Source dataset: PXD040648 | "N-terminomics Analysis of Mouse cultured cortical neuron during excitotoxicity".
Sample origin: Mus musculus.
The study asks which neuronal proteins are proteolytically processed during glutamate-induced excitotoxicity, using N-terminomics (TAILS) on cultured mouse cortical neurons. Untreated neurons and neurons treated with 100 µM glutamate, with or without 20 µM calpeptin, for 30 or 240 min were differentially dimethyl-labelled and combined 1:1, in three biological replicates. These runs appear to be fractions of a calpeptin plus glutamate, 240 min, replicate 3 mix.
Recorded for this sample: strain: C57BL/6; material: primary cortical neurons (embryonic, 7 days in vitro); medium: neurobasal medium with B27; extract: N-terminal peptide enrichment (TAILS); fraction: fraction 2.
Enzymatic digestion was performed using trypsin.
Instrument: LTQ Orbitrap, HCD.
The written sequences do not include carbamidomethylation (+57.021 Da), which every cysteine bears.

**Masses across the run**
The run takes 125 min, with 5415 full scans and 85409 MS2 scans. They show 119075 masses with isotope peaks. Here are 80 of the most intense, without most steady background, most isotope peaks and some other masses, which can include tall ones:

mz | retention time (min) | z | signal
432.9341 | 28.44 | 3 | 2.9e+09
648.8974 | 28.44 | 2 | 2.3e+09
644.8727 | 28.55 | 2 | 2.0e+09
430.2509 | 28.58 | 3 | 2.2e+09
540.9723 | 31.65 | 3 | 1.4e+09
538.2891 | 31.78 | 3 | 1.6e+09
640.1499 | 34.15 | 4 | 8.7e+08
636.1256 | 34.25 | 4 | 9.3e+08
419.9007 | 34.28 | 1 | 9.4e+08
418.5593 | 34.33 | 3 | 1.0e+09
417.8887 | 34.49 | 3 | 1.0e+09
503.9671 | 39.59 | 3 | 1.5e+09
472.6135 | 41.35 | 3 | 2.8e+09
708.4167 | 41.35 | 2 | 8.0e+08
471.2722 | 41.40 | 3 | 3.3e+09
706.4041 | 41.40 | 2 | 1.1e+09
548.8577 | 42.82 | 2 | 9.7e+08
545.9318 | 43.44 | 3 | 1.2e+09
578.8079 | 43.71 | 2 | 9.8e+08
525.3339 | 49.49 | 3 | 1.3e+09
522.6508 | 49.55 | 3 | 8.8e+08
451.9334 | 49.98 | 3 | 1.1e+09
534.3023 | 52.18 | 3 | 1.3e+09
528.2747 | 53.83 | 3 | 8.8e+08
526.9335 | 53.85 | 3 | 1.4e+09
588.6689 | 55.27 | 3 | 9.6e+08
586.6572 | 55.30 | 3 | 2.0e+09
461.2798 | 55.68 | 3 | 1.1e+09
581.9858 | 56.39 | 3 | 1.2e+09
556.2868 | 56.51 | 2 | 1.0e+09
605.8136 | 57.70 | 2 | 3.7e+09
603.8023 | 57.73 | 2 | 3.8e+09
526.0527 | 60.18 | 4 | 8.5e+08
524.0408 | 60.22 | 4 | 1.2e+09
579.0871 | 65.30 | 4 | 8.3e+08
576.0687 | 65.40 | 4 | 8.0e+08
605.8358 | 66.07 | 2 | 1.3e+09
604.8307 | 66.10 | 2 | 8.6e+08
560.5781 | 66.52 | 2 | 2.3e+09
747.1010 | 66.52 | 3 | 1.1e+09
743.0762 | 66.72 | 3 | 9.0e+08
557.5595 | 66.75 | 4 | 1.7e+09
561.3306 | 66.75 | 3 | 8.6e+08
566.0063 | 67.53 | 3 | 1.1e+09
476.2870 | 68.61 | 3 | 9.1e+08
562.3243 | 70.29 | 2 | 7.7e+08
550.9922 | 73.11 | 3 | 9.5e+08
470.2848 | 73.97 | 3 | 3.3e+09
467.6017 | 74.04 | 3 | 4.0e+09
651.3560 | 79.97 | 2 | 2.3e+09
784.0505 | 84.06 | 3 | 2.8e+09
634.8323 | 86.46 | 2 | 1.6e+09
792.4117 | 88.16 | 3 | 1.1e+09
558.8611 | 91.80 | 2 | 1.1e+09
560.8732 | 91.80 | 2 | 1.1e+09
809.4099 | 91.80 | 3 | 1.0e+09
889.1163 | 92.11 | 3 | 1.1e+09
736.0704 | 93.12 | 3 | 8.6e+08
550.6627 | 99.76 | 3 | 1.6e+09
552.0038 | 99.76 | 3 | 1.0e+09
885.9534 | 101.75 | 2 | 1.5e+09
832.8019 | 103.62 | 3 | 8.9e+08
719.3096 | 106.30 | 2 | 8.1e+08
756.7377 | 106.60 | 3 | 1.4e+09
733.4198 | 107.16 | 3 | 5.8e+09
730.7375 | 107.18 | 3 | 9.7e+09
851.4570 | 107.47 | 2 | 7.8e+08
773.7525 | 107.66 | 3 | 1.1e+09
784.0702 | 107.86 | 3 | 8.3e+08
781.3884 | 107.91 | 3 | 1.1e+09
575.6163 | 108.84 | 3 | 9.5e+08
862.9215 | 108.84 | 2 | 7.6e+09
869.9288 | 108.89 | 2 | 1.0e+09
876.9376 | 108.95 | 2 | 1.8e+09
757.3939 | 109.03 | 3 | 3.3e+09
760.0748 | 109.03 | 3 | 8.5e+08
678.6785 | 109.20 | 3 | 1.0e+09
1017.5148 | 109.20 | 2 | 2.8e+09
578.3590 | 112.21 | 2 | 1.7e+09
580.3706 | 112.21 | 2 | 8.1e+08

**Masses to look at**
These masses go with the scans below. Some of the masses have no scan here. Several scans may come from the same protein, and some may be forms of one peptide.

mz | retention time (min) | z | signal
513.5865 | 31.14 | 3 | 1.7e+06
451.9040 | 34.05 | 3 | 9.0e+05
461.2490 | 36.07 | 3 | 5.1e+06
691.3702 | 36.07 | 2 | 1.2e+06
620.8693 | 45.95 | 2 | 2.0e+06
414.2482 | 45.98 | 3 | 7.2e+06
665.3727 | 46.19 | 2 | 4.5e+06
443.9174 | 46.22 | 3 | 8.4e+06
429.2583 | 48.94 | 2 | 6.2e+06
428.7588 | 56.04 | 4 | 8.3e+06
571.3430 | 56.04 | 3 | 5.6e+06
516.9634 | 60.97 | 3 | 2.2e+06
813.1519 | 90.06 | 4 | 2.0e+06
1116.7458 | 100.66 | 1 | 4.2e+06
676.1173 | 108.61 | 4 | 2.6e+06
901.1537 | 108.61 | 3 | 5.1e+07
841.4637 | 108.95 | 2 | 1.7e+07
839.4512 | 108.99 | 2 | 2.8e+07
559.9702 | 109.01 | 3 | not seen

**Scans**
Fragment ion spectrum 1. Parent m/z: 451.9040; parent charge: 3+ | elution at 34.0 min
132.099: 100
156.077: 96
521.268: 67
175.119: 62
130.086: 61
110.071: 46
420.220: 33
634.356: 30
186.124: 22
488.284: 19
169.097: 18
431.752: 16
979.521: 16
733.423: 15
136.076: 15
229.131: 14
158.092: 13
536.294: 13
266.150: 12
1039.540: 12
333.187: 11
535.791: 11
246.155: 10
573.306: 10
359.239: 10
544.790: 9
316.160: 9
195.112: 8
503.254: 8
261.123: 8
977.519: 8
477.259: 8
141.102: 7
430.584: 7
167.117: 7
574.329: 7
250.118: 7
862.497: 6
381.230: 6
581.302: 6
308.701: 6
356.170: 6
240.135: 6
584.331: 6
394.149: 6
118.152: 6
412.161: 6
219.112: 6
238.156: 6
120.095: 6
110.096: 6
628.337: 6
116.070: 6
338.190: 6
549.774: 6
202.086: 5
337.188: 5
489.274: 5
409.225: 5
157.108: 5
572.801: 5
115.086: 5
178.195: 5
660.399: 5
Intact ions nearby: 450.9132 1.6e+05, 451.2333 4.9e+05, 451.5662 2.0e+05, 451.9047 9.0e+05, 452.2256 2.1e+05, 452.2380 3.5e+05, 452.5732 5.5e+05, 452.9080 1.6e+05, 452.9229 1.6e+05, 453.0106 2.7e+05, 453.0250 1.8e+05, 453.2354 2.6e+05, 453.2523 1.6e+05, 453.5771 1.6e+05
Best match: VNYDTTESK[+28.0313]LR
Reliability: strong, 85%
Lower-ranked matches: n/a
Fragment assignments:
132.099: 100 unknown
156.077: 96 unknown
521.268: 67 unknown
175.119: 62 y1
130.086: 61 unknown
110.071: 46 unknown
420.220: 33 unknown
634.356: 30 unknown
186.124: 22 a2
488.284: 19 unknown
169.097: 18 unknown
431.752: 16 y7(2+)
979.521: 16 unknown
733.423: 15 unknown
136.076: 15 Imm-Y
229.131: 14 unknown
158.092: 13 y1-NH3
536.294: 13 unknown
266.150: 12 unknown
1039.540: 12 unknown
333.187: 11 unknown
535.791: 11 unknown
246.155: 10 unknown
573.306: 10 unknown
359.239: 10 unknown
544.790: 9 unknown
316.160: 9 unknown
195.112: 8 unknown
503.254: 8 unknown
261.123: 8 unknown
977.519: 8 y8
477.259: 8 unknown
141.102: 7 unknown
430.584: 7 unknown
167.117: 7 unknown
574.329: 7 unknown
250.118: 7 unknown
862.497: 6 y7
381.230: 6 y6(2+)
581.302: 6 b10-H2O(2+)
308.701: 6 unknown
356.170: 6 unknown
240.135: 6 unknown
584.331: 6 unknown
394.149: 6 unknown
118.152: 6 unknown
412.161: 6 unknown
219.112: 6 unknown
238.156: 6 unknown
120.095: 6 unknown
110.096: 6 unknown
628.337: 6 unknown
116.070: 6 unknown
338.190: 6 unknown
549.774: 6 unknown
202.086: 5 unknown
337.188: 5 unknown
489.274: 5 y8(2+)
409.225: 5 unknown
157.108: 5 y1-H2O
572.801: 5 unknown
115.086: 5 unknown
178.195: 5 unknown
660.399: 5 y5

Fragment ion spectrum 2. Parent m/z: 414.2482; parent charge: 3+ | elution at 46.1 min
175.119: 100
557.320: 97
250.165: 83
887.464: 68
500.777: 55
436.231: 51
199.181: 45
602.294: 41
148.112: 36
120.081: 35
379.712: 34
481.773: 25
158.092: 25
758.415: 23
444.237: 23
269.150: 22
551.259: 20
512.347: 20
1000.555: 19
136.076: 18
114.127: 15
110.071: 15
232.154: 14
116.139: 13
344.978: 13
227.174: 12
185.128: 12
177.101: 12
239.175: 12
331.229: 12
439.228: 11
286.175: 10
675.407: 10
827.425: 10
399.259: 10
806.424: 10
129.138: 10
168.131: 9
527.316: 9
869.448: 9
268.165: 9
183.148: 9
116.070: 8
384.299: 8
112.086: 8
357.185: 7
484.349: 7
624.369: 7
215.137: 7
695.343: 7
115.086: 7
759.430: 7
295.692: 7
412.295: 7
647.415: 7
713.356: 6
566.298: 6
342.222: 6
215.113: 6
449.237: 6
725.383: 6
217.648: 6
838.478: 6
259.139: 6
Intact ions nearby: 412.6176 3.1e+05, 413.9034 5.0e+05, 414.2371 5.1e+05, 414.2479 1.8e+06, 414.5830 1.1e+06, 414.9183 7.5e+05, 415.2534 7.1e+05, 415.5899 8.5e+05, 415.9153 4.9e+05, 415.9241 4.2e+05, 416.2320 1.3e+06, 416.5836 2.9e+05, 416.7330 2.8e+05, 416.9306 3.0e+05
Best match: [+28.0313]-VIIEK[+28.0313]YYTR
Reliability: strong, 90%
Lower-ranked matches: n/a
Fragment assignments:
175.119: 100 y1
557.320: 97 y8(2+)
250.165: 83 unknown
887.464: 68 y6
500.777: 55 y7(2+)
436.231: 51 unknown
199.181: 45 internal-II-CO
602.294: 41 y4
148.112: 36 unknown
120.081: 35 unknown
379.712: 34 y5(2+)
481.773: 25 unknown
158.092: 25 y1-NH3
758.415: 23 y5
444.237: 23 y6(2+)
269.150: 22 unknown
551.259: 20 unknown
512.347: 20 internal-IIEK[+28.0313]
1000.555: 19 y7
136.076: 18 Imm-Y
114.127: 15 unknown
110.071: 15 unknown
232.154: 14 unknown
116.139: 13 unknown
344.978: 13 unknown
227.174: 12 internal-II
185.128: 12 unknown
177.101: 12 unknown
239.175: 12 unknown
331.229: 12 unknown
439.228: 11 y3
286.175: 10 internal-EK[+28.0313]
675.407: 10 unknown
827.425: 10 unknown
399.259: 10 internal-IEK[+28.0313]
806.424: 10 unknown
129.138: 10 unknown
168.131: 9 unknown
527.316: 9 unknown
869.448: 9 y6-H2O
268.165: 9 internal-EK[+28.0313]-H2O
183.148: 9 unknown
116.070: 8 unknown
384.299: 8 unknown
112.086: 8 Imm-R-NH3
357.185: 7 unknown
484.349: 7 unknown
624.369: 7 unknown
215.137: 7 unknown
695.343: 7 unknown
115.086: 7 unknown
759.430: 7 unknown
295.692: 7 unknown
412.295: 7 unknown
647.415: 7 unknown
713.356: 6 unknown
566.298: 6 unknown
342.222: 6 unknown
215.113: 6 unknown
449.237: 6 internal-EK[+28.0313]Y
725.383: 6 unknown
217.648: 6 unknown
838.478: 6 unknown
259.139: 6 y2-NH3

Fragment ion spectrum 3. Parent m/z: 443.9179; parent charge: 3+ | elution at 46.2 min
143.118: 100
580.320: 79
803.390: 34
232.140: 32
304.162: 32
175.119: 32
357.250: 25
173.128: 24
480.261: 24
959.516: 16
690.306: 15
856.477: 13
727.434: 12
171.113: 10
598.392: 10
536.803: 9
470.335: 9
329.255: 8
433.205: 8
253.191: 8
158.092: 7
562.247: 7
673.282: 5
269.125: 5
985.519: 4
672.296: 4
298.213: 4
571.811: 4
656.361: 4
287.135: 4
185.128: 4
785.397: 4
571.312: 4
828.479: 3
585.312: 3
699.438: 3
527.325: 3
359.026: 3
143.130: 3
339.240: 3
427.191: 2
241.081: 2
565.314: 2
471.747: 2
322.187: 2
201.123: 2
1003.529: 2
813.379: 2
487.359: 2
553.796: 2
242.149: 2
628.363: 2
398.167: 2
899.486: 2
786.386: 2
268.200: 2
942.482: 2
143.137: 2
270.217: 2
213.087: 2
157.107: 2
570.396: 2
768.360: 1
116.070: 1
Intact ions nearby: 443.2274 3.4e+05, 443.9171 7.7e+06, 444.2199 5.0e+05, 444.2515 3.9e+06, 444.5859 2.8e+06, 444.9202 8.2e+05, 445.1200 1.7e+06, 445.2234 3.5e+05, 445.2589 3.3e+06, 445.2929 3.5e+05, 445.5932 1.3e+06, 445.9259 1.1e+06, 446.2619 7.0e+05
Best match: GISIK[+28.0313]LQEEER
Reliability: strong, 90%
Lower-ranked matches: n/a
Fragment assignments:
143.118: 100 a2
580.320: 79 y9(2+)
803.390: 34 y6
232.140: 32 unknown
304.162: 32 y2
175.119: 32 y1
357.250: 25 internal-SIK[+28.0313]
173.128: 24 internal-IS-CO
480.261: 24 y7(2+)
959.516: 16 y7
690.306: 15 y5
856.477: 13 unknown
727.434: 12 unknown
171.113: 10 b2
598.392: 10 unknown
536.803: 9 y8(2+)
470.335: 9 internal-ISIK[+28.0313]
329.255: 8 unknown
433.205: 8 y3
253.191: 8 unknown
158.092: 7 y1-NH3
562.247: 7 y4
673.282: 5 y5-NH3
269.125: 5 unknown
985.519: 4 unknown
672.296: 4 y5-H2O
298.213: 4 unknown
571.811: 4 y9-NH3(2+)
656.361: 4 unknown
287.135: 4 y2-NH3
185.128: 4 unknown
785.397: 4 unknown
571.312: 4 y9-H2O(2+)
828.479: 3 unknown
585.312: 3 unknown
699.438: 3 unknown
527.325: 3 unknown
359.026: 3 unknown
143.130: 3 unknown
339.240: 3 internal-SIK[+28.0313]-H2O
427.191: 2 unknown
241.081: 2 unknown
565.314: 2 unknown
471.747: 2 y7-NH3(2+)
322.187: 2 unknown
201.123: 2 internal-IS
1003.529: 2 unknown
813.379: 2 unknown
487.359: 2 unknown
553.796: 2 unknown
242.149: 2 internal-LQ
628.363: 2 unknown
398.167: 2 unknown
899.486: 2 unknown
786.386: 2 unknown
268.200: 2 unknown
942.482: 2 y7-NH3
143.137: 2 unknown
270.217: 2 internal-IK[+28.0313]
213.087: 2 unknown
157.107: 2 y1-H2O
570.396: 2 unknown
768.360: 1 unknown
116.070: 1 unknown

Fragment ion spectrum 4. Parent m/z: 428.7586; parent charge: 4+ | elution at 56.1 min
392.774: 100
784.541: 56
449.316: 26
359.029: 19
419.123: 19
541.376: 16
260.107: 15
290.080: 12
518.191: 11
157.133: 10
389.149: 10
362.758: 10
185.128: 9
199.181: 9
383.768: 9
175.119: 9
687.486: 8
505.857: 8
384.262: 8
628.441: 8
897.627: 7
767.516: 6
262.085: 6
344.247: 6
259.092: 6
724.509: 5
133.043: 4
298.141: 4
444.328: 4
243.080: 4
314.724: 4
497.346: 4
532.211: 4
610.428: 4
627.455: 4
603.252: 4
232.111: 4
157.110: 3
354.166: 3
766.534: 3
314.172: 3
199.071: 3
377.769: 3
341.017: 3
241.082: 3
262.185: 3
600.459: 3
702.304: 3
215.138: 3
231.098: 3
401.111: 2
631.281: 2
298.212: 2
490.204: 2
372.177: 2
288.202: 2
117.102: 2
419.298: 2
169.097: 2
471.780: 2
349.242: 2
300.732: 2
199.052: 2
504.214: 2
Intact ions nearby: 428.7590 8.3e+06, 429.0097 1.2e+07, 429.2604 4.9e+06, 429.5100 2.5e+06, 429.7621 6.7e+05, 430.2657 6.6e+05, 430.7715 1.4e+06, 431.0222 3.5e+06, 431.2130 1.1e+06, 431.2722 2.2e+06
Best match: VCEEIAIIPSK[+28.0313]K[+28.0313]LR
Reliability: strong, 90%
Lower-ranked matches: n/a
Fragment assignments:
392.774: 100 y6(2+)
784.541: 56 y6
449.316: 26 y7(2+)
359.029: 19 unknown
419.123: 19 internal-CEE
541.376: 16 y9(2+)
260.107: 15 b2
290.080: 12 internal-CE
518.191: 11 b4
157.133: 10 internal-IA-CO
389.149: 10 b3
362.758: 10 unknown
185.128: 9 internal-IA
199.181: 9 unknown
383.768: 9 y6-H2O(2+)
175.119: 9 y1
687.486: 8 y5
505.857: 8 y8(2+)
384.262: 8 y6-NH3(2+)
628.441: 8 unknown
897.627: 7 y7
767.516: 6 y6-NH3
262.085: 6 internal-CE-CO
344.247: 6 y5(2+)
259.092: 6 internal-EE
724.509: 5 unknown
133.043: 4 Imm-C(cam)
298.141: 4 unknown
444.328: 4 y3
243.080: 4 unknown
314.724: 4 unknown
497.346: 4 y8-NH3(2+)
532.211: 4 internal-CEEI
610.428: 4 internal-PSK[+28.0313]K[+28.0313]L
627.455: 4 unknown
603.252: 4 unknown
232.111: 4 a2
157.110: 3 y1-H2O
354.166: 3 internal-EEI-H2O
766.534: 3 y6-H2O
314.172: 3 internal-EIA
199.071: 3 unknown
377.769: 3 unknown
341.017: 3 unknown
241.082: 3 internal-EE-H2O
262.185: 3 y6(3+)
600.459: 3 y4
702.304: 3 unknown
215.138: 3 unknown
231.098: 3 internal-EE-CO
401.111: 2 internal-CEE-H2O
631.281: 2 b5
298.212: 2 internal-IAI
490.204: 2 unknown
372.177: 2 internal-EEI
288.202: 2 y2
117.102: 2 unknown
419.298: 2 unknown
169.097: 2 unknown
471.780: 2 unknown
349.242: 2 unknown
300.732: 2 y4(2+)
199.052: 2 unknown
504.214: 2 unknown

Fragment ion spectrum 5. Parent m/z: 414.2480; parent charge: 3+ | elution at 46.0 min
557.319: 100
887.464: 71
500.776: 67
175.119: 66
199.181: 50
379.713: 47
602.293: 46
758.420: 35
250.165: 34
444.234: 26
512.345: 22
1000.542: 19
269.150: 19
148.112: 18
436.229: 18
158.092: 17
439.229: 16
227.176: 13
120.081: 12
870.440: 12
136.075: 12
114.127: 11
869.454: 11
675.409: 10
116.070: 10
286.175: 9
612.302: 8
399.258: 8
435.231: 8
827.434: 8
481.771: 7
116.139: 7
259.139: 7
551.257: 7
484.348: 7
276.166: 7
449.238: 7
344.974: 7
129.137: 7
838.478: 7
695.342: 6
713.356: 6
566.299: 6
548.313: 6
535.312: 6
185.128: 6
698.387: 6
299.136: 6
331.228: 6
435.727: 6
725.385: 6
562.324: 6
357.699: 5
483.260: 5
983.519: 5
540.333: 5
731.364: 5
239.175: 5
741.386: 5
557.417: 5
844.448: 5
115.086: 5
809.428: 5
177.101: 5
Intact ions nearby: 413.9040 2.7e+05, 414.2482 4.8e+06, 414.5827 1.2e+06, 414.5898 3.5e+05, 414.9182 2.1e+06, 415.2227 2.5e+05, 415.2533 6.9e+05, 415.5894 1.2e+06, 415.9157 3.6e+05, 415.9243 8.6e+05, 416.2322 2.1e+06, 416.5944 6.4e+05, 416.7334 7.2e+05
Same precursor as scan 2 and at about the same time. Shared peaks include scan 2's y4, y5, y5(2+), y6, y6(2+), y7, y7(2+) and y8(2+).
Best match: [+28.0313]-VIIEK[+28.0313]YYTR
Reliability: strong, 90%
Lower-ranked matches: n/a
Fragment assignments:
557.319: 100 y8(2+)
887.464: 71 y6
500.776: 67 y7(2+)
175.119: 66 y1
199.181: 50 internal-II-CO
379.713: 47 y5(2+)
602.293: 46 y4
758.420: 35 y5
250.165: 34 unknown
444.234: 26 y6(2+)
512.345: 22 internal-IIEK[+28.0313]
1000.542: 19 y7
269.150: 19 unknown
148.112: 18 unknown
436.229: 18 unknown
158.092: 17 y1-NH3
439.229: 16 y3
227.176: 13 internal-II
120.081: 12 unknown
870.440: 12 y6-NH3
136.075: 12 Imm-Y
114.127: 11 unknown
869.454: 11 y6-H2O
675.409: 10 unknown
116.070: 10 unknown
286.175: 9 internal-EK[+28.0313]
612.302: 8 internal-EK[+28.0313]YY
399.258: 8 internal-IEK[+28.0313]
435.231: 8 y6-H2O(2+)
827.434: 8 unknown
481.771: 7 unknown
116.139: 7 unknown
259.139: 7 y2-NH3
551.257: 7 unknown
484.348: 7 unknown
276.166: 7 y2
449.238: 7 internal-EK[+28.0313]Y
344.974: 7 unknown
129.137: 7 unknown
838.478: 7 unknown
695.342: 6 unknown
713.356: 6 unknown
566.299: 6 unknown
548.313: 6 y8-H2O(2+)
535.312: 6 unknown
185.128: 6 unknown
698.387: 6 unknown
299.136: 6 unknown
331.228: 6 unknown
435.727: 6 unknown
725.385: 6 unknown
562.324: 6 internal-IEK[+28.0313]Y
357.699: 5 unknown
483.260: 5 internal-K[+28.0313]YY
983.519: 5 y7-NH3
540.333: 5 unknown
731.364: 5 unknown
239.175: 5 unknown
741.386: 5 y5-NH3
557.417: 5 unknown
844.448: 5 unknown
115.086: 5 unknown
809.428: 5 unknown
177.101: 5 unknown

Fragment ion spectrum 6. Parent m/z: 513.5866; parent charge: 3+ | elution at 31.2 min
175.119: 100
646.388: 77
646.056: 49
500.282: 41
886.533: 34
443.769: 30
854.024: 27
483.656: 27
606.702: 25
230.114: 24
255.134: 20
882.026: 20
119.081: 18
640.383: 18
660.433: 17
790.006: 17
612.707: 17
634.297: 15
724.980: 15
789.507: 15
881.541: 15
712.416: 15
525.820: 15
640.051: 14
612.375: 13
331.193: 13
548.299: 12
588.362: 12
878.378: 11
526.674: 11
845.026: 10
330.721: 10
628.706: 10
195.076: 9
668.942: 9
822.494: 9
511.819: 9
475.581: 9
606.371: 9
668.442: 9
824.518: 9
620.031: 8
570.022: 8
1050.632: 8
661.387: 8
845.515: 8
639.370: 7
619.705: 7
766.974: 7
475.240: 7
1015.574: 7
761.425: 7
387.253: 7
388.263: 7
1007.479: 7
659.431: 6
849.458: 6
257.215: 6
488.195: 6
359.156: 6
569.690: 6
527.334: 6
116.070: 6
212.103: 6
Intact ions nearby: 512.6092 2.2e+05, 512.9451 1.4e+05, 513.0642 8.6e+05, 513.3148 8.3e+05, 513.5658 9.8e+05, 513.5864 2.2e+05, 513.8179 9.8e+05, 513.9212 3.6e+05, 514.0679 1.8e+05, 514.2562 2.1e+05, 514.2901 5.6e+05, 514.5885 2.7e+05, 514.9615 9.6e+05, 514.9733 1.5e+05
Best match: DK[+28.0313]PYACDICGK[+28.0313]R
Reliability: strong, 90%
Lower-ranked matches: n/a
Fragment assignments:
175.119: 100 y1
646.388: 77 unknown
646.056: 49 unknown
500.282: 41 unknown
886.533: 34 unknown
443.769: 30 unknown
854.024: 27 unknown
483.656: 27 unknown
606.702: 25 unknown
230.114: 24 unknown
255.134: 20 b2-NH3
882.026: 20 unknown
119.081: 18 unknown
640.383: 18 unknown
660.433: 17 unknown
790.006: 17 unknown
612.707: 17 unknown
634.297: 15 y10(2+)
724.980: 15 unknown
789.507: 15 unknown
881.541: 15 unknown
712.416: 15 unknown
525.820: 15 unknown
640.051: 14 unknown
612.375: 13 unknown
331.193: 13 y5(2+)
548.299: 12 y4
588.362: 12 unknown
878.378: 11 b7
526.674: 11 unknown
845.026: 10 unknown
330.721: 10 unknown
628.706: 10 unknown
195.076: 9 unknown
668.942: 9 unknown
822.494: 9 unknown
511.819: 9 unknown
475.581: 9 unknown
606.371: 9 unknown
668.442: 9 unknown
824.518: 9 unknown
620.031: 8 unknown
570.022: 8 unknown
1050.632: 8 unknown
661.387: 8 y5
845.515: 8 unknown
639.370: 7 unknown
619.705: 7 unknown
766.974: 7 unknown
475.240: 7 unknown
1015.574: 7 unknown
761.425: 7 unknown
387.253: 7 unknown
388.263: 7 y3
1007.479: 7 y8
659.431: 6 unknown
849.458: 6 unknown
257.215: 6 unknown
488.195: 6 unknown
359.156: 6 unknown
569.690: 6 unknown
527.334: 6 unknown
116.070: 6 unknown
212.103: 6 unknown

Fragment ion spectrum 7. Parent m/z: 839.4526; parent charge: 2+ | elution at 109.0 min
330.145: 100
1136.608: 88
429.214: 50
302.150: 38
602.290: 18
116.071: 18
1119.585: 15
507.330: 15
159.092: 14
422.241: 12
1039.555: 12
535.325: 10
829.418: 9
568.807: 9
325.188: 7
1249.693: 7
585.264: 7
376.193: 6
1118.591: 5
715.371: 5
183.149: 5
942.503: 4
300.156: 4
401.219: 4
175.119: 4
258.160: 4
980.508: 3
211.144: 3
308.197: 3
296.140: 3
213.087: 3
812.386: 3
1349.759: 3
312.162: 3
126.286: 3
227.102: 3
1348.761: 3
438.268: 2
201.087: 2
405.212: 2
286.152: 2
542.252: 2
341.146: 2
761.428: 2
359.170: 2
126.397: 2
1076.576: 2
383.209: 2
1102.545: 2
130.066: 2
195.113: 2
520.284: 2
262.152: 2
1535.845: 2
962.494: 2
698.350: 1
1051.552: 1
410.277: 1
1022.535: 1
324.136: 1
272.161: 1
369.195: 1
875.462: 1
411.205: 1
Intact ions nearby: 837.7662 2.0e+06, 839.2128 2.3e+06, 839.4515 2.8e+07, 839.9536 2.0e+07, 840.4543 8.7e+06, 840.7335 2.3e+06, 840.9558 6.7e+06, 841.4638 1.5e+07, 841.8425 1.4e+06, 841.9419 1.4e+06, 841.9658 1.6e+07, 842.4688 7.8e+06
Best match: [+28.0313]-DWVIPPINLPENSR
Reliability: strong, 90%
Lower-ranked matches: n/a
Fragment assignments:
330.145: 100 b2
1136.608: 88 y10
429.214: 50 b3
302.150: 38 a2
602.290: 18 y5
116.071: 18 a1
1119.585: 15 y10-NH3
507.330: 15 unknown
159.092: 14 Imm-W
422.241: 12 internal-PPIN
1039.555: 12 y9
535.325: 10 internal-PPINL
829.418: 9 y7
568.807: 9 y10(2+)
325.188: 7 internal-PIN
1249.693: 7 y11
585.264: 7 y5-NH3
376.193: 6 y3
1118.591: 5 y10-H2O
715.371: 5 y6
183.149: 5 internal-IP-CO
942.503: 4 y8
300.156: 4 unknown
401.219: 4 a3
175.119: 4 y1
258.160: 4 unknown
980.508: 3 unknown
211.144: 3 internal-IP
308.197: 3 internal-IPP
296.140: 3 unknown
213.087: 3 unknown
812.386: 3 y7-NH3
1349.759: 3 y12 iso1
312.162: 3 unknown
126.286: 3 unknown
227.102: 3 internal-PE
1348.761: 3 y12
438.268: 2 unknown
201.087: 2 unknown
405.212: 2 unknown
286.152: 2 unknown
542.252: 2 unknown
341.146: 2 internal-PEN
761.428: 2 unknown
359.170: 2 y3-NH3
126.397: 2 unknown
1076.576: 2 unknown
383.209: 2 unknown
1102.545: 2 unknown
130.066: 2 unknown
195.113: 2 internal-PP
520.284: 2 y9(2+)
262.152: 2 y2
1535.845: 2 unknown
962.494: 2 unknown
698.350: 1 y6-NH3
1051.552: 1 unknown
410.277: 1 unknown
1022.535: 1 y9-NH3
324.136: 1 unknown
272.161: 1 unknown
369.195: 1 unknown
875.462: 1 unknown
411.205: 1 b3-H2O

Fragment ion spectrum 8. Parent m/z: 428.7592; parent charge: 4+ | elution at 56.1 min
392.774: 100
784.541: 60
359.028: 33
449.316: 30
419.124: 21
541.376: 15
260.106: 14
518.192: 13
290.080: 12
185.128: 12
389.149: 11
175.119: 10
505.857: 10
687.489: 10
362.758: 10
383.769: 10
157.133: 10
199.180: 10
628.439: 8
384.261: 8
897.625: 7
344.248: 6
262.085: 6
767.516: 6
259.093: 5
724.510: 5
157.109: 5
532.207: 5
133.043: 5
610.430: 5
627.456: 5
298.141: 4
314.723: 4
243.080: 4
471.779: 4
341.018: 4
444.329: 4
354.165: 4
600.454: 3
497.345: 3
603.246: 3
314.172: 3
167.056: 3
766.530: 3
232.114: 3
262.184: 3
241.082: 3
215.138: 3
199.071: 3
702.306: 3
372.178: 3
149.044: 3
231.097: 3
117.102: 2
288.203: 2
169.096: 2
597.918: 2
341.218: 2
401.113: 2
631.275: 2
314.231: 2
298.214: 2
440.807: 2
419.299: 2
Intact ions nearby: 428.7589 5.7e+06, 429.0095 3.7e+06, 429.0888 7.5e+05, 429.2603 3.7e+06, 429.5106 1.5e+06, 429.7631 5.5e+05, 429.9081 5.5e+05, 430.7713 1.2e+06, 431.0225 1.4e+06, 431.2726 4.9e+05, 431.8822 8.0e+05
Same precursor as scan 4 and at about the same time. Recurring here: scan 4's y5(2+), y6, y6(2+), y6(3+), y7, y7(2+), y8(2+) and y9(2+).
Best match: VCEEIAIIPSK[+28.0313]K[+28.0313]LR
Reliability: strong, 90%
Lower-ranked matches: n/a
Fragment assignments:
392.774: 100 y6(2+)
784.541: 60 y6
359.028: 33 unknown
449.316: 30 y7(2+)
419.124: 21 internal-CEE
541.376: 15 y9(2+)
260.106: 14 b2
518.192: 13 b4
290.080: 12 internal-CE
185.128: 12 internal-IA
389.149: 11 b3
175.119: 10 y1
505.857: 10 y8(2+)
687.489: 10 y5
362.758: 10 unknown
383.769: 10 y6-H2O(2+)
157.133: 10 internal-IA-CO
199.180: 10 unknown
628.439: 8 unknown
384.261: 8 y6-NH3(2+)
897.625: 7 y7
344.248: 6 y5(2+)
262.085: 6 internal-CE-CO
767.516: 6 y6-NH3
259.093: 5 internal-EE
724.510: 5 unknown
157.109: 5 y1-H2O
532.207: 5 internal-CEEI
133.043: 5 Imm-C(cam)
610.430: 5 internal-PSK[+28.0313]K[+28.0313]L
627.456: 5 unknown
298.141: 4 unknown
314.723: 4 unknown
243.080: 4 unknown
471.779: 4 unknown
341.018: 4 unknown
444.329: 4 y3
354.165: 4 internal-EEI-H2O
600.454: 3 y4
497.345: 3 y8-NH3(2+)
603.246: 3 unknown
314.172: 3 internal-EIA
167.056: 3 unknown
766.530: 3 y6-H2O
232.114: 3 a2
262.184: 3 y6(3+)
241.082: 3 internal-EE-H2O
215.138: 3 unknown
199.071: 3 unknown
702.306: 3 b6
372.178: 3 internal-EEI
149.044: 3 unknown
231.097: 3 internal-EE-CO
117.102: 2 unknown
288.203: 2 y2
169.096: 2 unknown
597.918: 2 y10(2+)
341.218: 2 internal-PSK[+28.0313]
401.113: 2 internal-CEE-H2O
631.275: 2 b5
314.231: 2 unknown
298.214: 2 internal-IAI
440.807: 2 y7-NH3(2+)
419.299: 2 unknown

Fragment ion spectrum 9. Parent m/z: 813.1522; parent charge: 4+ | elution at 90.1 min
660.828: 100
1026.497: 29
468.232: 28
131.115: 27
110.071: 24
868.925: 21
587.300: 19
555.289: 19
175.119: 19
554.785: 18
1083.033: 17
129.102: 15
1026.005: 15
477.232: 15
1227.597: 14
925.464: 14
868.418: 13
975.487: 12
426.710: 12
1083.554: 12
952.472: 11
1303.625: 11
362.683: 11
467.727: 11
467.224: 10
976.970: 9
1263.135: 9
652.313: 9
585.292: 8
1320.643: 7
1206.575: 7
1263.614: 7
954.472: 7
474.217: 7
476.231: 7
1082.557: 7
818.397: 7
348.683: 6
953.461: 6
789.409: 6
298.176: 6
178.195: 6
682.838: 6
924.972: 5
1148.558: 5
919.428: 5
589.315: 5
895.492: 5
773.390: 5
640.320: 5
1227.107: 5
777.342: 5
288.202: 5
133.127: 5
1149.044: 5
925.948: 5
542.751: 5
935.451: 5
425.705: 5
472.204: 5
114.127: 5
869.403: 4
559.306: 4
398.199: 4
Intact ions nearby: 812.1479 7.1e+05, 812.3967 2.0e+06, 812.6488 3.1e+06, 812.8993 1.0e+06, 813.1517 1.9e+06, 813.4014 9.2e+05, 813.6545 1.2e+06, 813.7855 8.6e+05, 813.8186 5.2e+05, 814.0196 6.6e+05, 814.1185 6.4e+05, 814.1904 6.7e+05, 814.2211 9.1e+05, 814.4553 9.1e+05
Best match: [+32.0564]-QEEGLHAGTMLTTLTAQDPDRYMQQNIR
Reliability: strong, 90%
Lower-ranked matches: n/a
Fragment assignments:
660.828: 100 y10(2+)
1026.497: 29 unknown
468.232: 28 y7-NH3(2+)
131.115: 27 unknown
110.071: 24 Imm-H
868.925: 21 y14(2+) iso1
587.300: 19 unknown
555.289: 19 y8(2+) iso1
175.119: 19 y1
554.785: 18 y8(2+)
1083.033: 17 unknown
129.102: 15 unknown
1026.005: 15 y17(2+)
477.232: 15 unknown
1227.597: 14 unknown
925.464: 14 y24(3+)
868.418: 13 y14(2+)
975.487: 12 y16(2+)
426.710: 12 unknown
1083.554: 12 unknown
952.472: 11 y7
1303.625: 11 y10-NH3
362.683: 11 unknown
467.727: 11 unknown
467.224: 10 unknown
976.970: 9 unknown
1263.135: 9 unknown
652.313: 9 y10-NH3(2+)
585.292: 8 unknown
1320.643: 7 y10
1206.575: 7 y9-NH3
1263.614: 7 unknown
954.472: 7 unknown
474.217: 7 unknown
476.231: 7 b4
1082.557: 7 y18(2+)
818.397: 7 y21(3+)
348.683: 6 unknown
953.461: 6 unknown
789.409: 6 y6
298.176: 6 unknown
178.195: 6 unknown
682.838: 6 unknown
924.972: 5 y15(2+)
1148.558: 5 unknown
919.428: 5 unknown
589.315: 5 b5
895.492: 5 unknown
773.390: 5 unknown
640.320: 5 unknown
1227.107: 5 y21(2+)
777.342: 5 unknown
288.202: 5 y2
133.127: 5 a1
1149.044: 5 unknown
925.948: 5 unknown
542.751: 5 unknown
935.451: 5 y7-NH3
425.705: 5 unknown
472.204: 5 unknown
114.127: 5 unknown
869.403: 4 unknown
559.306: 4 unknown
398.199: 4 unknown

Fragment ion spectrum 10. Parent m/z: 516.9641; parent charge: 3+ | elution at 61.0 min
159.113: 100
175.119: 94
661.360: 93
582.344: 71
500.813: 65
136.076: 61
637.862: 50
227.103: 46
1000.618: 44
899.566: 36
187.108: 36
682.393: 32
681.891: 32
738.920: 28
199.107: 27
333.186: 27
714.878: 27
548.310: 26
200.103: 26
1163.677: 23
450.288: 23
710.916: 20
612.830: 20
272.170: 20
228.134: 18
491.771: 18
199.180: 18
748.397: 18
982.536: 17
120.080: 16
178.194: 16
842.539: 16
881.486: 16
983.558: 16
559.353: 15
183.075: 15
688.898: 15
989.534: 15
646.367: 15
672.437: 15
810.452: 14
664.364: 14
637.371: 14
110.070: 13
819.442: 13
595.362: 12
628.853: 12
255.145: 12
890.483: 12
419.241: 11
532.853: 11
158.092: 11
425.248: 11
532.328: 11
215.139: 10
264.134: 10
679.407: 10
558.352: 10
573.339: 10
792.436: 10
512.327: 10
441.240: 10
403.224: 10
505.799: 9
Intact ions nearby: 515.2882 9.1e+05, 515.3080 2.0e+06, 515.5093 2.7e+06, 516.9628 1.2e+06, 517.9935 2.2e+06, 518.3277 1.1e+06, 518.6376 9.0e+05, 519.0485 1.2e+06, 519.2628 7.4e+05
Best match: SVAQYTGGIIK[+28.0313]VER
Reliability: strong, 90%
Lower-ranked matches: n/a
Fragment assignments:
159.113: 100 a2
175.119: 94 y1
661.360: 93 unknown
582.344: 71 y10(2+)
500.813: 65 y9(2+)
136.076: 61 Imm-Y
637.862: 50 y11-NH3(2+)
227.103: 46 unknown
1000.618: 44 y9
899.566: 36 y8
187.108: 36 b2
682.393: 32 y12(2+) iso1
681.891: 32 y12(2+)
738.920: 28 unknown
199.107: 27 unknown
333.186: 27 unknown
714.878: 27 unknown
548.310: 26 unknown
200.103: 26 internal-AQ
1163.677: 23 y10
450.288: 23 y8(2+)
710.916: 20 unknown
612.830: 20 unknown
272.170: 20 unknown
228.134: 18 internal-GGI
491.771: 18 unknown
199.180: 18 unknown
748.397: 18 unknown
982.536: 17 unknown
120.080: 16 unknown
178.194: 16 unknown
842.539: 16 y7
881.486: 16 unknown
983.558: 16 unknown
559.353: 15 y4
183.075: 15 unknown
688.898: 15 unknown
989.534: 15 unknown
646.367: 15 y11(2+)
672.437: 15 y5
810.452: 14 unknown
664.364: 14 unknown
637.371: 14 y11-H2O(2+)
110.070: 13 unknown
819.442: 13 unknown
595.362: 12 unknown
628.853: 12 unknown
255.145: 12 unknown
890.483: 12 unknown
419.241: 11 unknown
532.853: 11 unknown
158.092: 11 y1-NH3
425.248: 11 unknown
532.328: 11 unknown
215.139: 10 unknown
264.134: 10 unknown
679.407: 10 unknown
558.352: 10 unknown
573.339: 10 y10-H2O(2+)
792.436: 10 unknown
512.327: 10 unknown
441.240: 10 unknown
403.224: 10 y3
505.799: 9 unknown

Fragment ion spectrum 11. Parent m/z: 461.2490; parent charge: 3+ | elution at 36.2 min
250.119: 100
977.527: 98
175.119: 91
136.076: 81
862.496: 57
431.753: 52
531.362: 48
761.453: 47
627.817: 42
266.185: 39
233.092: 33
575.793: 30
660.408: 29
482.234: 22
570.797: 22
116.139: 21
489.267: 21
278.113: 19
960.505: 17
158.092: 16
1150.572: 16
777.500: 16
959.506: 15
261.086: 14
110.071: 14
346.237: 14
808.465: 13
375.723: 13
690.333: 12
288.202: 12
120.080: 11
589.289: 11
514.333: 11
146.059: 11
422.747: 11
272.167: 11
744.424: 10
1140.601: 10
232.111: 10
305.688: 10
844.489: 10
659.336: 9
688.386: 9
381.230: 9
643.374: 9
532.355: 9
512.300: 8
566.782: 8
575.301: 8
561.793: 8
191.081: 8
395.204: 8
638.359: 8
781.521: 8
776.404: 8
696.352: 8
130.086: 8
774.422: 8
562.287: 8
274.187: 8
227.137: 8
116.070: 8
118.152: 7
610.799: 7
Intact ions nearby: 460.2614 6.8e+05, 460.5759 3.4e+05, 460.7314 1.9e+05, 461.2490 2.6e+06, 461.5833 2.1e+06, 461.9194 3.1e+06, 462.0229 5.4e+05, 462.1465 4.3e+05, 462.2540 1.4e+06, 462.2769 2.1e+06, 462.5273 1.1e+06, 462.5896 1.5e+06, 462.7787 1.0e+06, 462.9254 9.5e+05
Compared with scan 1, the neutral mass is about 28.04 Da heavier. Recurring here: scan 1's y1, y5, y6(2+), y7, y7(2+), y8 and y8(2+).
Best match: [+28.0313]-VNYDTTESK[+28.0313]LR
Reliability: strong, 90%
Lower-ranked matches: n/a
Fragment assignments:
250.119: 100 internal-NY-CO
977.527: 98 y8
175.119: 91 y1
136.076: 81 Imm-Y
862.496: 57 y7
431.753: 52 y7(2+)
531.362: 48 y4
761.453: 47 y6
627.817: 42 y10(2+)
266.185: 39 y4(2+)
233.092: 33 unknown
575.793: 30 unknown
660.408: 29 y5
482.234: 22 unknown
570.797: 22 y9(2+)
116.139: 21 unknown
489.267: 21 y8(2+)
278.113: 19 internal-NY
960.505: 17 y8-NH3
158.092: 16 y1-NH3
1150.572: 16 unknown
777.500: 16 unknown
959.506: 15 unknown
261.086: 14 unknown
110.071: 14 unknown
346.237: 14 unknown
808.465: 13 unknown
375.723: 13 unknown
690.333: 12 unknown
288.202: 12 y2
120.080: 11 unknown
589.289: 11 unknown
514.333: 11 y4-NH3
146.059: 11 unknown
422.747: 11 y7-H2O(2+)
272.167: 11 unknown
744.424: 10 y6-NH3
1140.601: 10 y9
232.111: 10 unknown
305.688: 10 unknown
844.489: 10 y7-H2O
659.336: 9 unknown
688.386: 9 unknown
381.230: 9 y6(2+)
643.374: 9 y5-NH3
532.355: 9 unknown
512.300: 8 unknown
566.782: 8 unknown
575.301: 8 unknown
561.793: 8 y9-H2O(2+)
191.081: 8 unknown
395.204: 8 unknown
638.359: 8 unknown
781.521: 8 unknown
776.404: 8 unknown
696.352: 8 unknown
130.086: 8 unknown
774.422: 8 unknown
562.287: 8 y9-NH3(2+)
274.187: 8 unknown
227.137: 8 unknown
116.070: 8 unknown
118.152: 7 unknown
610.799: 7 unknown

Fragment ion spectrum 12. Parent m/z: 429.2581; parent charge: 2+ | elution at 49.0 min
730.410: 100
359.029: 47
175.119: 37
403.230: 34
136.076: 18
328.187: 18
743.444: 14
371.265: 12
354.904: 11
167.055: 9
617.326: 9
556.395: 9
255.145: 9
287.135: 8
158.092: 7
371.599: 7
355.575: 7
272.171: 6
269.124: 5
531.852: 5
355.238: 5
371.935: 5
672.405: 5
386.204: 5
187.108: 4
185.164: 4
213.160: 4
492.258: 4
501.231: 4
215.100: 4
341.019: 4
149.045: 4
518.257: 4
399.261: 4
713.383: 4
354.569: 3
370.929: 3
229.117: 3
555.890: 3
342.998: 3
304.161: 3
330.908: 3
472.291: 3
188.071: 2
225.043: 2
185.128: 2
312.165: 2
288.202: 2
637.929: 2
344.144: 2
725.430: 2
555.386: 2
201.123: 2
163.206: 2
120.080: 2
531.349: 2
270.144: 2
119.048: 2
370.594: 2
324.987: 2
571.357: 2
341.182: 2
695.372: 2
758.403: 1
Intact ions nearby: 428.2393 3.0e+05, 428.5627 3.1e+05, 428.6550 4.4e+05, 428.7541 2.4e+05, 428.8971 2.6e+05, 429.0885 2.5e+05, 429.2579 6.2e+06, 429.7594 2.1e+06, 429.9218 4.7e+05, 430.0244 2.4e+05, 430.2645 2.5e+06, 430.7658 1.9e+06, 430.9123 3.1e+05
Best match: [+28.0313]-VLVDVER
Reliability: strong, 90%
Lower-ranked matches: n/a
Fragment assignments:
730.410: 100 y6
359.029: 47 unknown
175.119: 37 y1
403.230: 34 y3
136.076: 18 unknown
328.187: 18 internal-LVD
743.444: 14 unknown
371.265: 12 unknown
354.904: 11 unknown
167.055: 9 unknown
617.326: 9 y5
556.395: 9 unknown
255.145: 9 unknown
287.135: 8 y2-NH3
158.092: 7 y1-NH3
371.599: 7 unknown
355.575: 7 unknown
272.171: 6 unknown
269.124: 5 unknown
531.852: 5 unknown
355.238: 5 unknown
371.935: 5 unknown
672.405: 5 unknown
386.204: 5 y3-NH3
187.108: 4 unknown
185.164: 4 internal-LV-CO
213.160: 4 internal-LV
492.258: 4 unknown
501.231: 4 y4-NH3
215.100: 4 unknown
341.019: 4 unknown
149.045: 4 unknown
518.257: 4 y4
399.261: 4 unknown
713.383: 4 y6-NH3
354.569: 3 unknown
370.929: 3 unknown
229.117: 3 internal-VE
555.890: 3 unknown
342.998: 3 unknown
304.161: 3 y2
330.908: 3 unknown
472.291: 3 unknown
188.071: 2 unknown
225.043: 2 unknown
185.128: 2 unknown
312.165: 2 unknown
288.202: 2 unknown
637.929: 2 unknown
344.144: 2 internal-DVE
725.430: 2 unknown
555.386: 2 unknown
201.123: 2 internal-VE-CO
163.206: 2 unknown
120.080: 2 unknown
531.349: 2 unknown
270.144: 2 unknown
119.048: 2 unknown
370.594: 2 unknown
324.987: 2 unknown
571.357: 2 unknown
341.182: 2 unknown
695.372: 2 unknown
758.403: 1 unknown

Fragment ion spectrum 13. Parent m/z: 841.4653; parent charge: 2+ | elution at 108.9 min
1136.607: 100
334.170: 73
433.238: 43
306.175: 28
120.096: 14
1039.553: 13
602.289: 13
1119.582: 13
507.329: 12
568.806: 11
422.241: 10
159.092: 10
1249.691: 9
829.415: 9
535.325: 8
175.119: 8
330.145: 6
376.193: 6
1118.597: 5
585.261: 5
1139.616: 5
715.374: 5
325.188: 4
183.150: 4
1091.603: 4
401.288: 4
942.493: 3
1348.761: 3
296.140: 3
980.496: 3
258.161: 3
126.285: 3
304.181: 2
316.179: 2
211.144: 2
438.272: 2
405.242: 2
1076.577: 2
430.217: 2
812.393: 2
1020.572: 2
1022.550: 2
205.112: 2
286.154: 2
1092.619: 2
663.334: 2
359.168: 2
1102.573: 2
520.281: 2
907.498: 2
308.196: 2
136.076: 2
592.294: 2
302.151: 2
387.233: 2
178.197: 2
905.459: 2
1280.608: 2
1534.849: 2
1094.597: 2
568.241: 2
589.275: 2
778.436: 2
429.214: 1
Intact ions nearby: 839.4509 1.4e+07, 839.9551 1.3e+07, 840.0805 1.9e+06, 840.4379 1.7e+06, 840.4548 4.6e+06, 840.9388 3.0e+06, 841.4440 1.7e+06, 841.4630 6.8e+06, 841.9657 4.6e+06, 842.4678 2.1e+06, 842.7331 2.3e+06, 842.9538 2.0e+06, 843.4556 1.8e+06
Against scan 7, this peptide measures about 4.03 Da heavier. The peaks in common include scan 7's y7, y8, y9, y9(2+), y10, y10(2+), y11 and y12. Shifted by that mass: that scan's b2 to 334.170, b3 to 433.238.
Best match: [+32.0564]-DWVIPPINLPENSR
Reliability: strong, 90%
Lower-ranked matches: n/a
Fragment assignments:
1136.607: 100 y10
334.170: 73 b2
433.238: 43 b3
306.175: 28 a2
120.096: 14 a1
1039.553: 13 y9
602.289: 13 y5
1119.582: 13 y10-NH3
507.329: 12 unknown
568.806: 11 y10(2+)
422.241: 10 internal-PPIN
159.092: 10 Imm-W
1249.691: 9 y11
829.415: 9 y7
535.325: 8 internal-PPINL
175.119: 8 y1
330.145: 6 unknown
376.193: 6 y3
1118.597: 5 y10-H2O
585.261: 5 y5-NH3
1139.616: 5 unknown
715.374: 5 y6
325.188: 4 internal-PIN
183.150: 4 internal-IP-CO
1091.603: 4 unknown
401.288: 4 unknown
942.493: 3 y8
1348.761: 3 y12
296.140: 3 unknown
980.496: 3 unknown
258.161: 3 internal-WV-CO
126.285: 3 unknown
304.181: 2 unknown
316.179: 2 unknown
211.144: 2 internal-IP
438.272: 2 internal-PINL
405.242: 2 a3
1076.577: 2 unknown
430.217: 2 unknown
812.393: 2 y7-NH3
1020.572: 2 unknown
1022.550: 2 unknown
205.112: 2 unknown
286.154: 2 internal-WV
1092.619: 2 unknown
663.334: 2 unknown
359.168: 2 y3-NH3
1102.573: 2 unknown
520.281: 2 y9(2+)
907.498: 2 unknown
308.196: 2 internal-IPP
136.076: 2 unknown
592.294: 2 unknown
302.151: 2 unknown
387.233: 2 unknown
178.197: 2 unknown
905.459: 2 unknown
1280.608: 2 unknown
1534.849: 2 y13
1094.597: 2 unknown
568.241: 2 unknown
589.275: 2 unknown
778.436: 2 unknown
429.214: 1 unknown

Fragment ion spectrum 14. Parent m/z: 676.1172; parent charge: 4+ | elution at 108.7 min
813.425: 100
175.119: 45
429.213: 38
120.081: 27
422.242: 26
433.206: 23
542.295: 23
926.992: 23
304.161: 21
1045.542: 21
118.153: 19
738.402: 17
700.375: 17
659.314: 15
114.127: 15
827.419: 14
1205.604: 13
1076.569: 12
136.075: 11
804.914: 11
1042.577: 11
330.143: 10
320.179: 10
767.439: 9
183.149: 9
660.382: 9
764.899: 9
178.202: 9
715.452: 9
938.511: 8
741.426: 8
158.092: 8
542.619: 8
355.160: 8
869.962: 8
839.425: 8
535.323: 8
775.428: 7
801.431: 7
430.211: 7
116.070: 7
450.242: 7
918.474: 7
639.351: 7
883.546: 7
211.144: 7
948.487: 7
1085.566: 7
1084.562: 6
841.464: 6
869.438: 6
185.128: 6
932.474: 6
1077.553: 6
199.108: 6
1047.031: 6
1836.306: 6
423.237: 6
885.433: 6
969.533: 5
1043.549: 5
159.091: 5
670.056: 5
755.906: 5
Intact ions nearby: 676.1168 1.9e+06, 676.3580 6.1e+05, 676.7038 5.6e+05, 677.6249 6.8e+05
Relative to scan 7, the neutral mass is about 1023.55 Da heavier. The peaks in common include that scan's b2, b3 and y1.
Best match: [+28.0313]-DWVIPPINLPENSRGPFPQELVR
Reliability: strong, 90%
Lower-ranked matches: n/a
Fragment assignments:
813.425: 100 y14(2+)
175.119: 45 y1
429.213: 38 b3
120.081: 27 Imm-F
422.242: 26 internal-PPIN
433.206: 23 unknown
542.295: 23 b4
926.992: 23 y16(2+)
304.161: 21 unknown
1045.542: 21 unknown
118.153: 19 unknown
738.402: 17 unknown
700.375: 17 y12(2+)
659.314: 15 unknown
114.127: 15 unknown
827.419: 14 unknown
1205.604: 13 unknown
1076.569: 12 unknown
136.075: 11 unknown
804.914: 11 y14-NH3(2+)
1042.577: 11 y9
330.143: 10 b2
320.179: 10 unknown
767.439: 9 unknown
183.149: 9 internal-IP-CO
660.382: 9 unknown
764.899: 9 y13(2+)
178.202: 9 unknown
715.452: 9 unknown
938.511: 8 unknown
741.426: 8 y6
158.092: 8 y1-NH3
542.619: 8 y14(3+)
355.160: 8 internal-PQE
869.962: 8 y15(2+)
839.425: 8 unknown
535.323: 8 internal-PPINL
775.428: 7 unknown
801.431: 7 unknown
430.211: 7 unknown
116.070: 7 a1
450.242: 7 unknown
918.474: 7 y16-NH3(2+)
639.351: 7 b5
883.546: 7 unknown
211.144: 7 internal-IP
948.487: 7 unknown
1085.566: 7 unknown
1084.562: 6 b19-H2O(2+)
841.464: 6 unknown
869.438: 6 unknown
185.128: 6 unknown
932.474: 6 unknown
1077.553: 6 unknown
199.108: 6 unknown
1047.031: 6 unknown
1836.306: 6 unknown
423.237: 6 unknown
885.433: 6 unknown
969.533: 5 unknown
1043.549: 5 unknown
159.091: 5 Imm-W
670.056: 5 unknown
755.906: 5 unknown

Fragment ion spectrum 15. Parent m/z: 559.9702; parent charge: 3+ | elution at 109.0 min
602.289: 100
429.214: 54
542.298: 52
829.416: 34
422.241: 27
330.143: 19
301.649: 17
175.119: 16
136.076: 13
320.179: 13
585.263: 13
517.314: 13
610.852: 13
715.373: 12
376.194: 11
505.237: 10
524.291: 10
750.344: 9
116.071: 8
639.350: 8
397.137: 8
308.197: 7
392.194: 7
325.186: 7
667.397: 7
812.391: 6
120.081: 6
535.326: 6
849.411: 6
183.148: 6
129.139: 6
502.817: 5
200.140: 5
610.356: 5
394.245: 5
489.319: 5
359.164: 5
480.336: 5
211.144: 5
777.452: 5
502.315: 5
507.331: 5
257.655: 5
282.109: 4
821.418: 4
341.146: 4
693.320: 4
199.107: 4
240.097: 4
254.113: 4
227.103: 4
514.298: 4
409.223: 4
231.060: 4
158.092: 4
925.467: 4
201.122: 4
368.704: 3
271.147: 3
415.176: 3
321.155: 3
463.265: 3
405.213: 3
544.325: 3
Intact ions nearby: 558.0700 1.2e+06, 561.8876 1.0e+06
Same neutral mass as scan 7, in a different charge state and at about the same time. Shared peaks include scan 7's b2, b3, y1, y3, y5, y6 and y7.
Best match: [+28.0313]-DWVIPPINLPENSR
Reliability: strong, 90%
Lower-ranked matches: n/a
Fragment assignments:
602.289: 100 y5
429.214: 54 b3
542.298: 52 b4
829.416: 34 y7
422.241: 27 internal-PPIN
330.143: 19 b2
301.649: 17 y5(2+)
175.119: 16 y1
136.076: 13 unknown
320.179: 13 unknown
585.263: 13 y5-NH3
517.314: 13 unknown
610.852: 13 unknown
715.373: 12 y6
376.194: 11 y3
505.237: 10 y4
524.291: 10 b4-H2O
750.344: 9 unknown
116.071: 8 a1
639.350: 8 b5
397.137: 8 unknown
308.197: 7 internal-IPP
392.194: 7 unknown
325.186: 7 internal-PIN
667.397: 7 unknown
812.391: 6 y7-NH3
120.081: 6 unknown
535.326: 6 internal-PPINL
849.411: 6 unknown
183.148: 6 internal-IP-CO
129.139: 6 unknown
502.817: 5 unknown
200.140: 5 unknown
610.356: 5 unknown
394.245: 5 unknown
489.319: 5 unknown
359.164: 5 y3-NH3
480.336: 5 unknown
211.144: 5 internal-IP
777.452: 5 unknown
502.315: 5 unknown
507.331: 5 unknown
257.655: 5 unknown
282.109: 4 unknown
821.418: 4 unknown
341.146: 4 internal-PEN
693.320: 4 unknown
199.107: 4 internal-PE-CO
240.097: 4 unknown
254.113: 4 unknown
227.103: 4 internal-PE
514.298: 4 unknown
409.223: 4 unknown
231.060: 4 unknown
158.092: 4 y1-NH3
925.467: 4 y8-NH3
201.122: 4 unknown
368.704: 3 unknown
271.147: 3 unknown
415.176: 3 unknown
321.155: 3 unknown
463.265: 3 unknown
405.213: 3 unknown
544.325: 3 unknown

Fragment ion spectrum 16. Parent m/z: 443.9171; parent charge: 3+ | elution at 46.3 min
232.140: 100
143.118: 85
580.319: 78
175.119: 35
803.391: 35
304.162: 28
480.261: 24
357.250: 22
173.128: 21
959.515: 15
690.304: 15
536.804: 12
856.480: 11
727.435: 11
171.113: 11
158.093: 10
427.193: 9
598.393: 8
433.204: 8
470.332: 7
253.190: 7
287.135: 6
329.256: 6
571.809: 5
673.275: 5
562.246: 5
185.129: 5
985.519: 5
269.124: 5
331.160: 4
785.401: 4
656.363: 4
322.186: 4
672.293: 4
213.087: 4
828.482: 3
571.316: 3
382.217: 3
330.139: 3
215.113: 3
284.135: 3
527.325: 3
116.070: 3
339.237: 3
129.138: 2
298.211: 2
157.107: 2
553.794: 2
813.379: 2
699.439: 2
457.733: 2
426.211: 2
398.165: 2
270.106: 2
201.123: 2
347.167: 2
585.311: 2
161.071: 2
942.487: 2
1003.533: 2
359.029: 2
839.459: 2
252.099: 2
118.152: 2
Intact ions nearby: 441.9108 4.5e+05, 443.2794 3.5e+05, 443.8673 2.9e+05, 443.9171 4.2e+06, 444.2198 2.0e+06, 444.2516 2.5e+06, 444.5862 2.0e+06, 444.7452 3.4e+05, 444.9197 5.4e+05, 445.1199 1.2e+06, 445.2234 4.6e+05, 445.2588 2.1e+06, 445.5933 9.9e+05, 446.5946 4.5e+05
Same precursor as scan 3 and at about the same time. The peaks in common include that scan's y3, y4, y5, y6, y7, y7(2+), y8(2+) and y9(2+).
Best match: GISIK[+28.0313]LQEEER
Reliability: strong, 90%
Lower-ranked matches: n/a
Fragment assignments:
232.140: 100 unknown
143.118: 85 a2
580.319: 78 y9(2+)
175.119: 35 y1
803.391: 35 y6
304.162: 28 y2
480.261: 24 y7(2+)
357.250: 22 internal-SIK[+28.0313]
173.128: 21 internal-IS-CO
959.515: 15 y7
690.304: 15 y5
536.804: 12 y8(2+)
856.480: 11 unknown
727.435: 11 unknown
171.113: 11 b2
158.093: 10 y1-NH3
427.193: 9 unknown
598.393: 8 unknown
433.204: 8 y3
470.332: 7 internal-ISIK[+28.0313]
253.190: 7 unknown
287.135: 6 y2-NH3
329.256: 6 unknown
571.809: 5 y9-NH3(2+)
673.275: 5 y5-NH3
562.246: 5 y4
185.129: 5 unknown
985.519: 5 unknown
269.124: 5 unknown
331.160: 4 unknown
785.401: 4 unknown
656.363: 4 unknown
322.186: 4 unknown
672.293: 4 y5-H2O
213.087: 4 unknown
828.482: 3 unknown
571.316: 3 y9-H2O(2+)
382.217: 3 unknown
330.139: 3 unknown
215.113: 3 unknown
284.135: 3 unknown
527.325: 3 unknown
116.070: 3 unknown
339.237: 3 internal-SIK[+28.0313]-H2O
129.138: 2 unknown
298.211: 2 unknown
157.107: 2 y1-H2O
553.794: 2 unknown
813.379: 2 unknown
699.439: 2 unknown
457.733: 2 unknown
426.211: 2 unknown
398.165: 2 unknown
270.106: 2 unknown
201.123: 2 internal-IS
347.167: 2 unknown
585.311: 2 unknown
161.071: 2 unknown
942.487: 2 y7-NH3
1003.533: 2 unknown
359.029: 2 unknown
839.459: 2 unknown
252.099: 2 unknown
118.152: 2 unknown

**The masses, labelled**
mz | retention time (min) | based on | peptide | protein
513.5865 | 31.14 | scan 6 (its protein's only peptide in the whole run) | DK[+28.0313]PYACDICGK[+28.0313]R | Dpf2 (rests on one peptide)
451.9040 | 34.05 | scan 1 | VNYDTTESK[+28.0313]LR | Snrnp70
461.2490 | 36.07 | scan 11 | [+28.0313]-VNYDTTESK[+28.0313]LR | Snrnp70
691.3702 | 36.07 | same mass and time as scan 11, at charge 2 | [+28.0313]-VNYDTTESK[+28.0313]LR | Snrnp70
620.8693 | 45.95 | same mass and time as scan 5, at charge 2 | [+28.0313]-VIIEK[+28.0313]YYTR | Rps17
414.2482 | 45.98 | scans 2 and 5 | [+28.0313]-VIIEK[+28.0313]YYTR | Rps17
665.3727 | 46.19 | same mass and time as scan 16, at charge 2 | GISIK[+28.0313]LQEEER | Rps17
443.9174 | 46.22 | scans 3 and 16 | GISIK[+28.0313]LQEEER | Rps17
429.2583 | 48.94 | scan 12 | [+28.0313]-VLVDVER | Snrnp70
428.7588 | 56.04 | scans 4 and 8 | VCEEIAIIPSK[+28.0313]K[+28.0313]LR | Rps17
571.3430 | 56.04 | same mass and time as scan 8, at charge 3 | VCEEIAIIPSK[+28.0313]K[+28.0313]LR | Rps17
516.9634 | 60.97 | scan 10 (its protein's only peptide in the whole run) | SVAQYTGGIIK[+28.0313]VER | Pmpca (rests on one peptide)
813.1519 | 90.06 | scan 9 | [+32.0564]-QEEGLHAGTMLTTLTAQDPDRYMQQNIR | Cdh2
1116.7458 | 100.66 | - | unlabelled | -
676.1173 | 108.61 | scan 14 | [+28.0313]-DWVIPPINLPENSRGPFPQELVR | Cdh2
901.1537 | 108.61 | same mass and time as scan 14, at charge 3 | [+28.0313]-DWVIPPINLPENSRGPFPQELVR | Cdh2
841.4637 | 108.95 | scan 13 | [+32.0564]-DWVIPPINLPENSR | Cdh2
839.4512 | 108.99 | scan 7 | [+28.0313]-DWVIPPINLPENSR | Cdh2
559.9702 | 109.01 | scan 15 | [+28.0313]-DWVIPPINLPENSR | Cdh2

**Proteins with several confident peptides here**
- Scans 1, 11 and 12: 2 peptides of U1 small nuclear ribonucleoprotein 70 kDa (Snrnp70, Q62376). These scans cover residues 110-120 and 174-180 of its 448 residues.
- Scans 2, 3, 4, 5, 8 and 16: 3 peptides of Small ribosomal subunit protein eS17 (Rps17, P63276). These scans cover residues 15-23, 34-47 and 68-78 of its 135 residues.
- Scans 7, 9, 13, 14 and 15: 3 peptides of Cadherin-2 (Cdh2, P15116). These scans cover residues 160-182 and 506-533 of its 906 residues.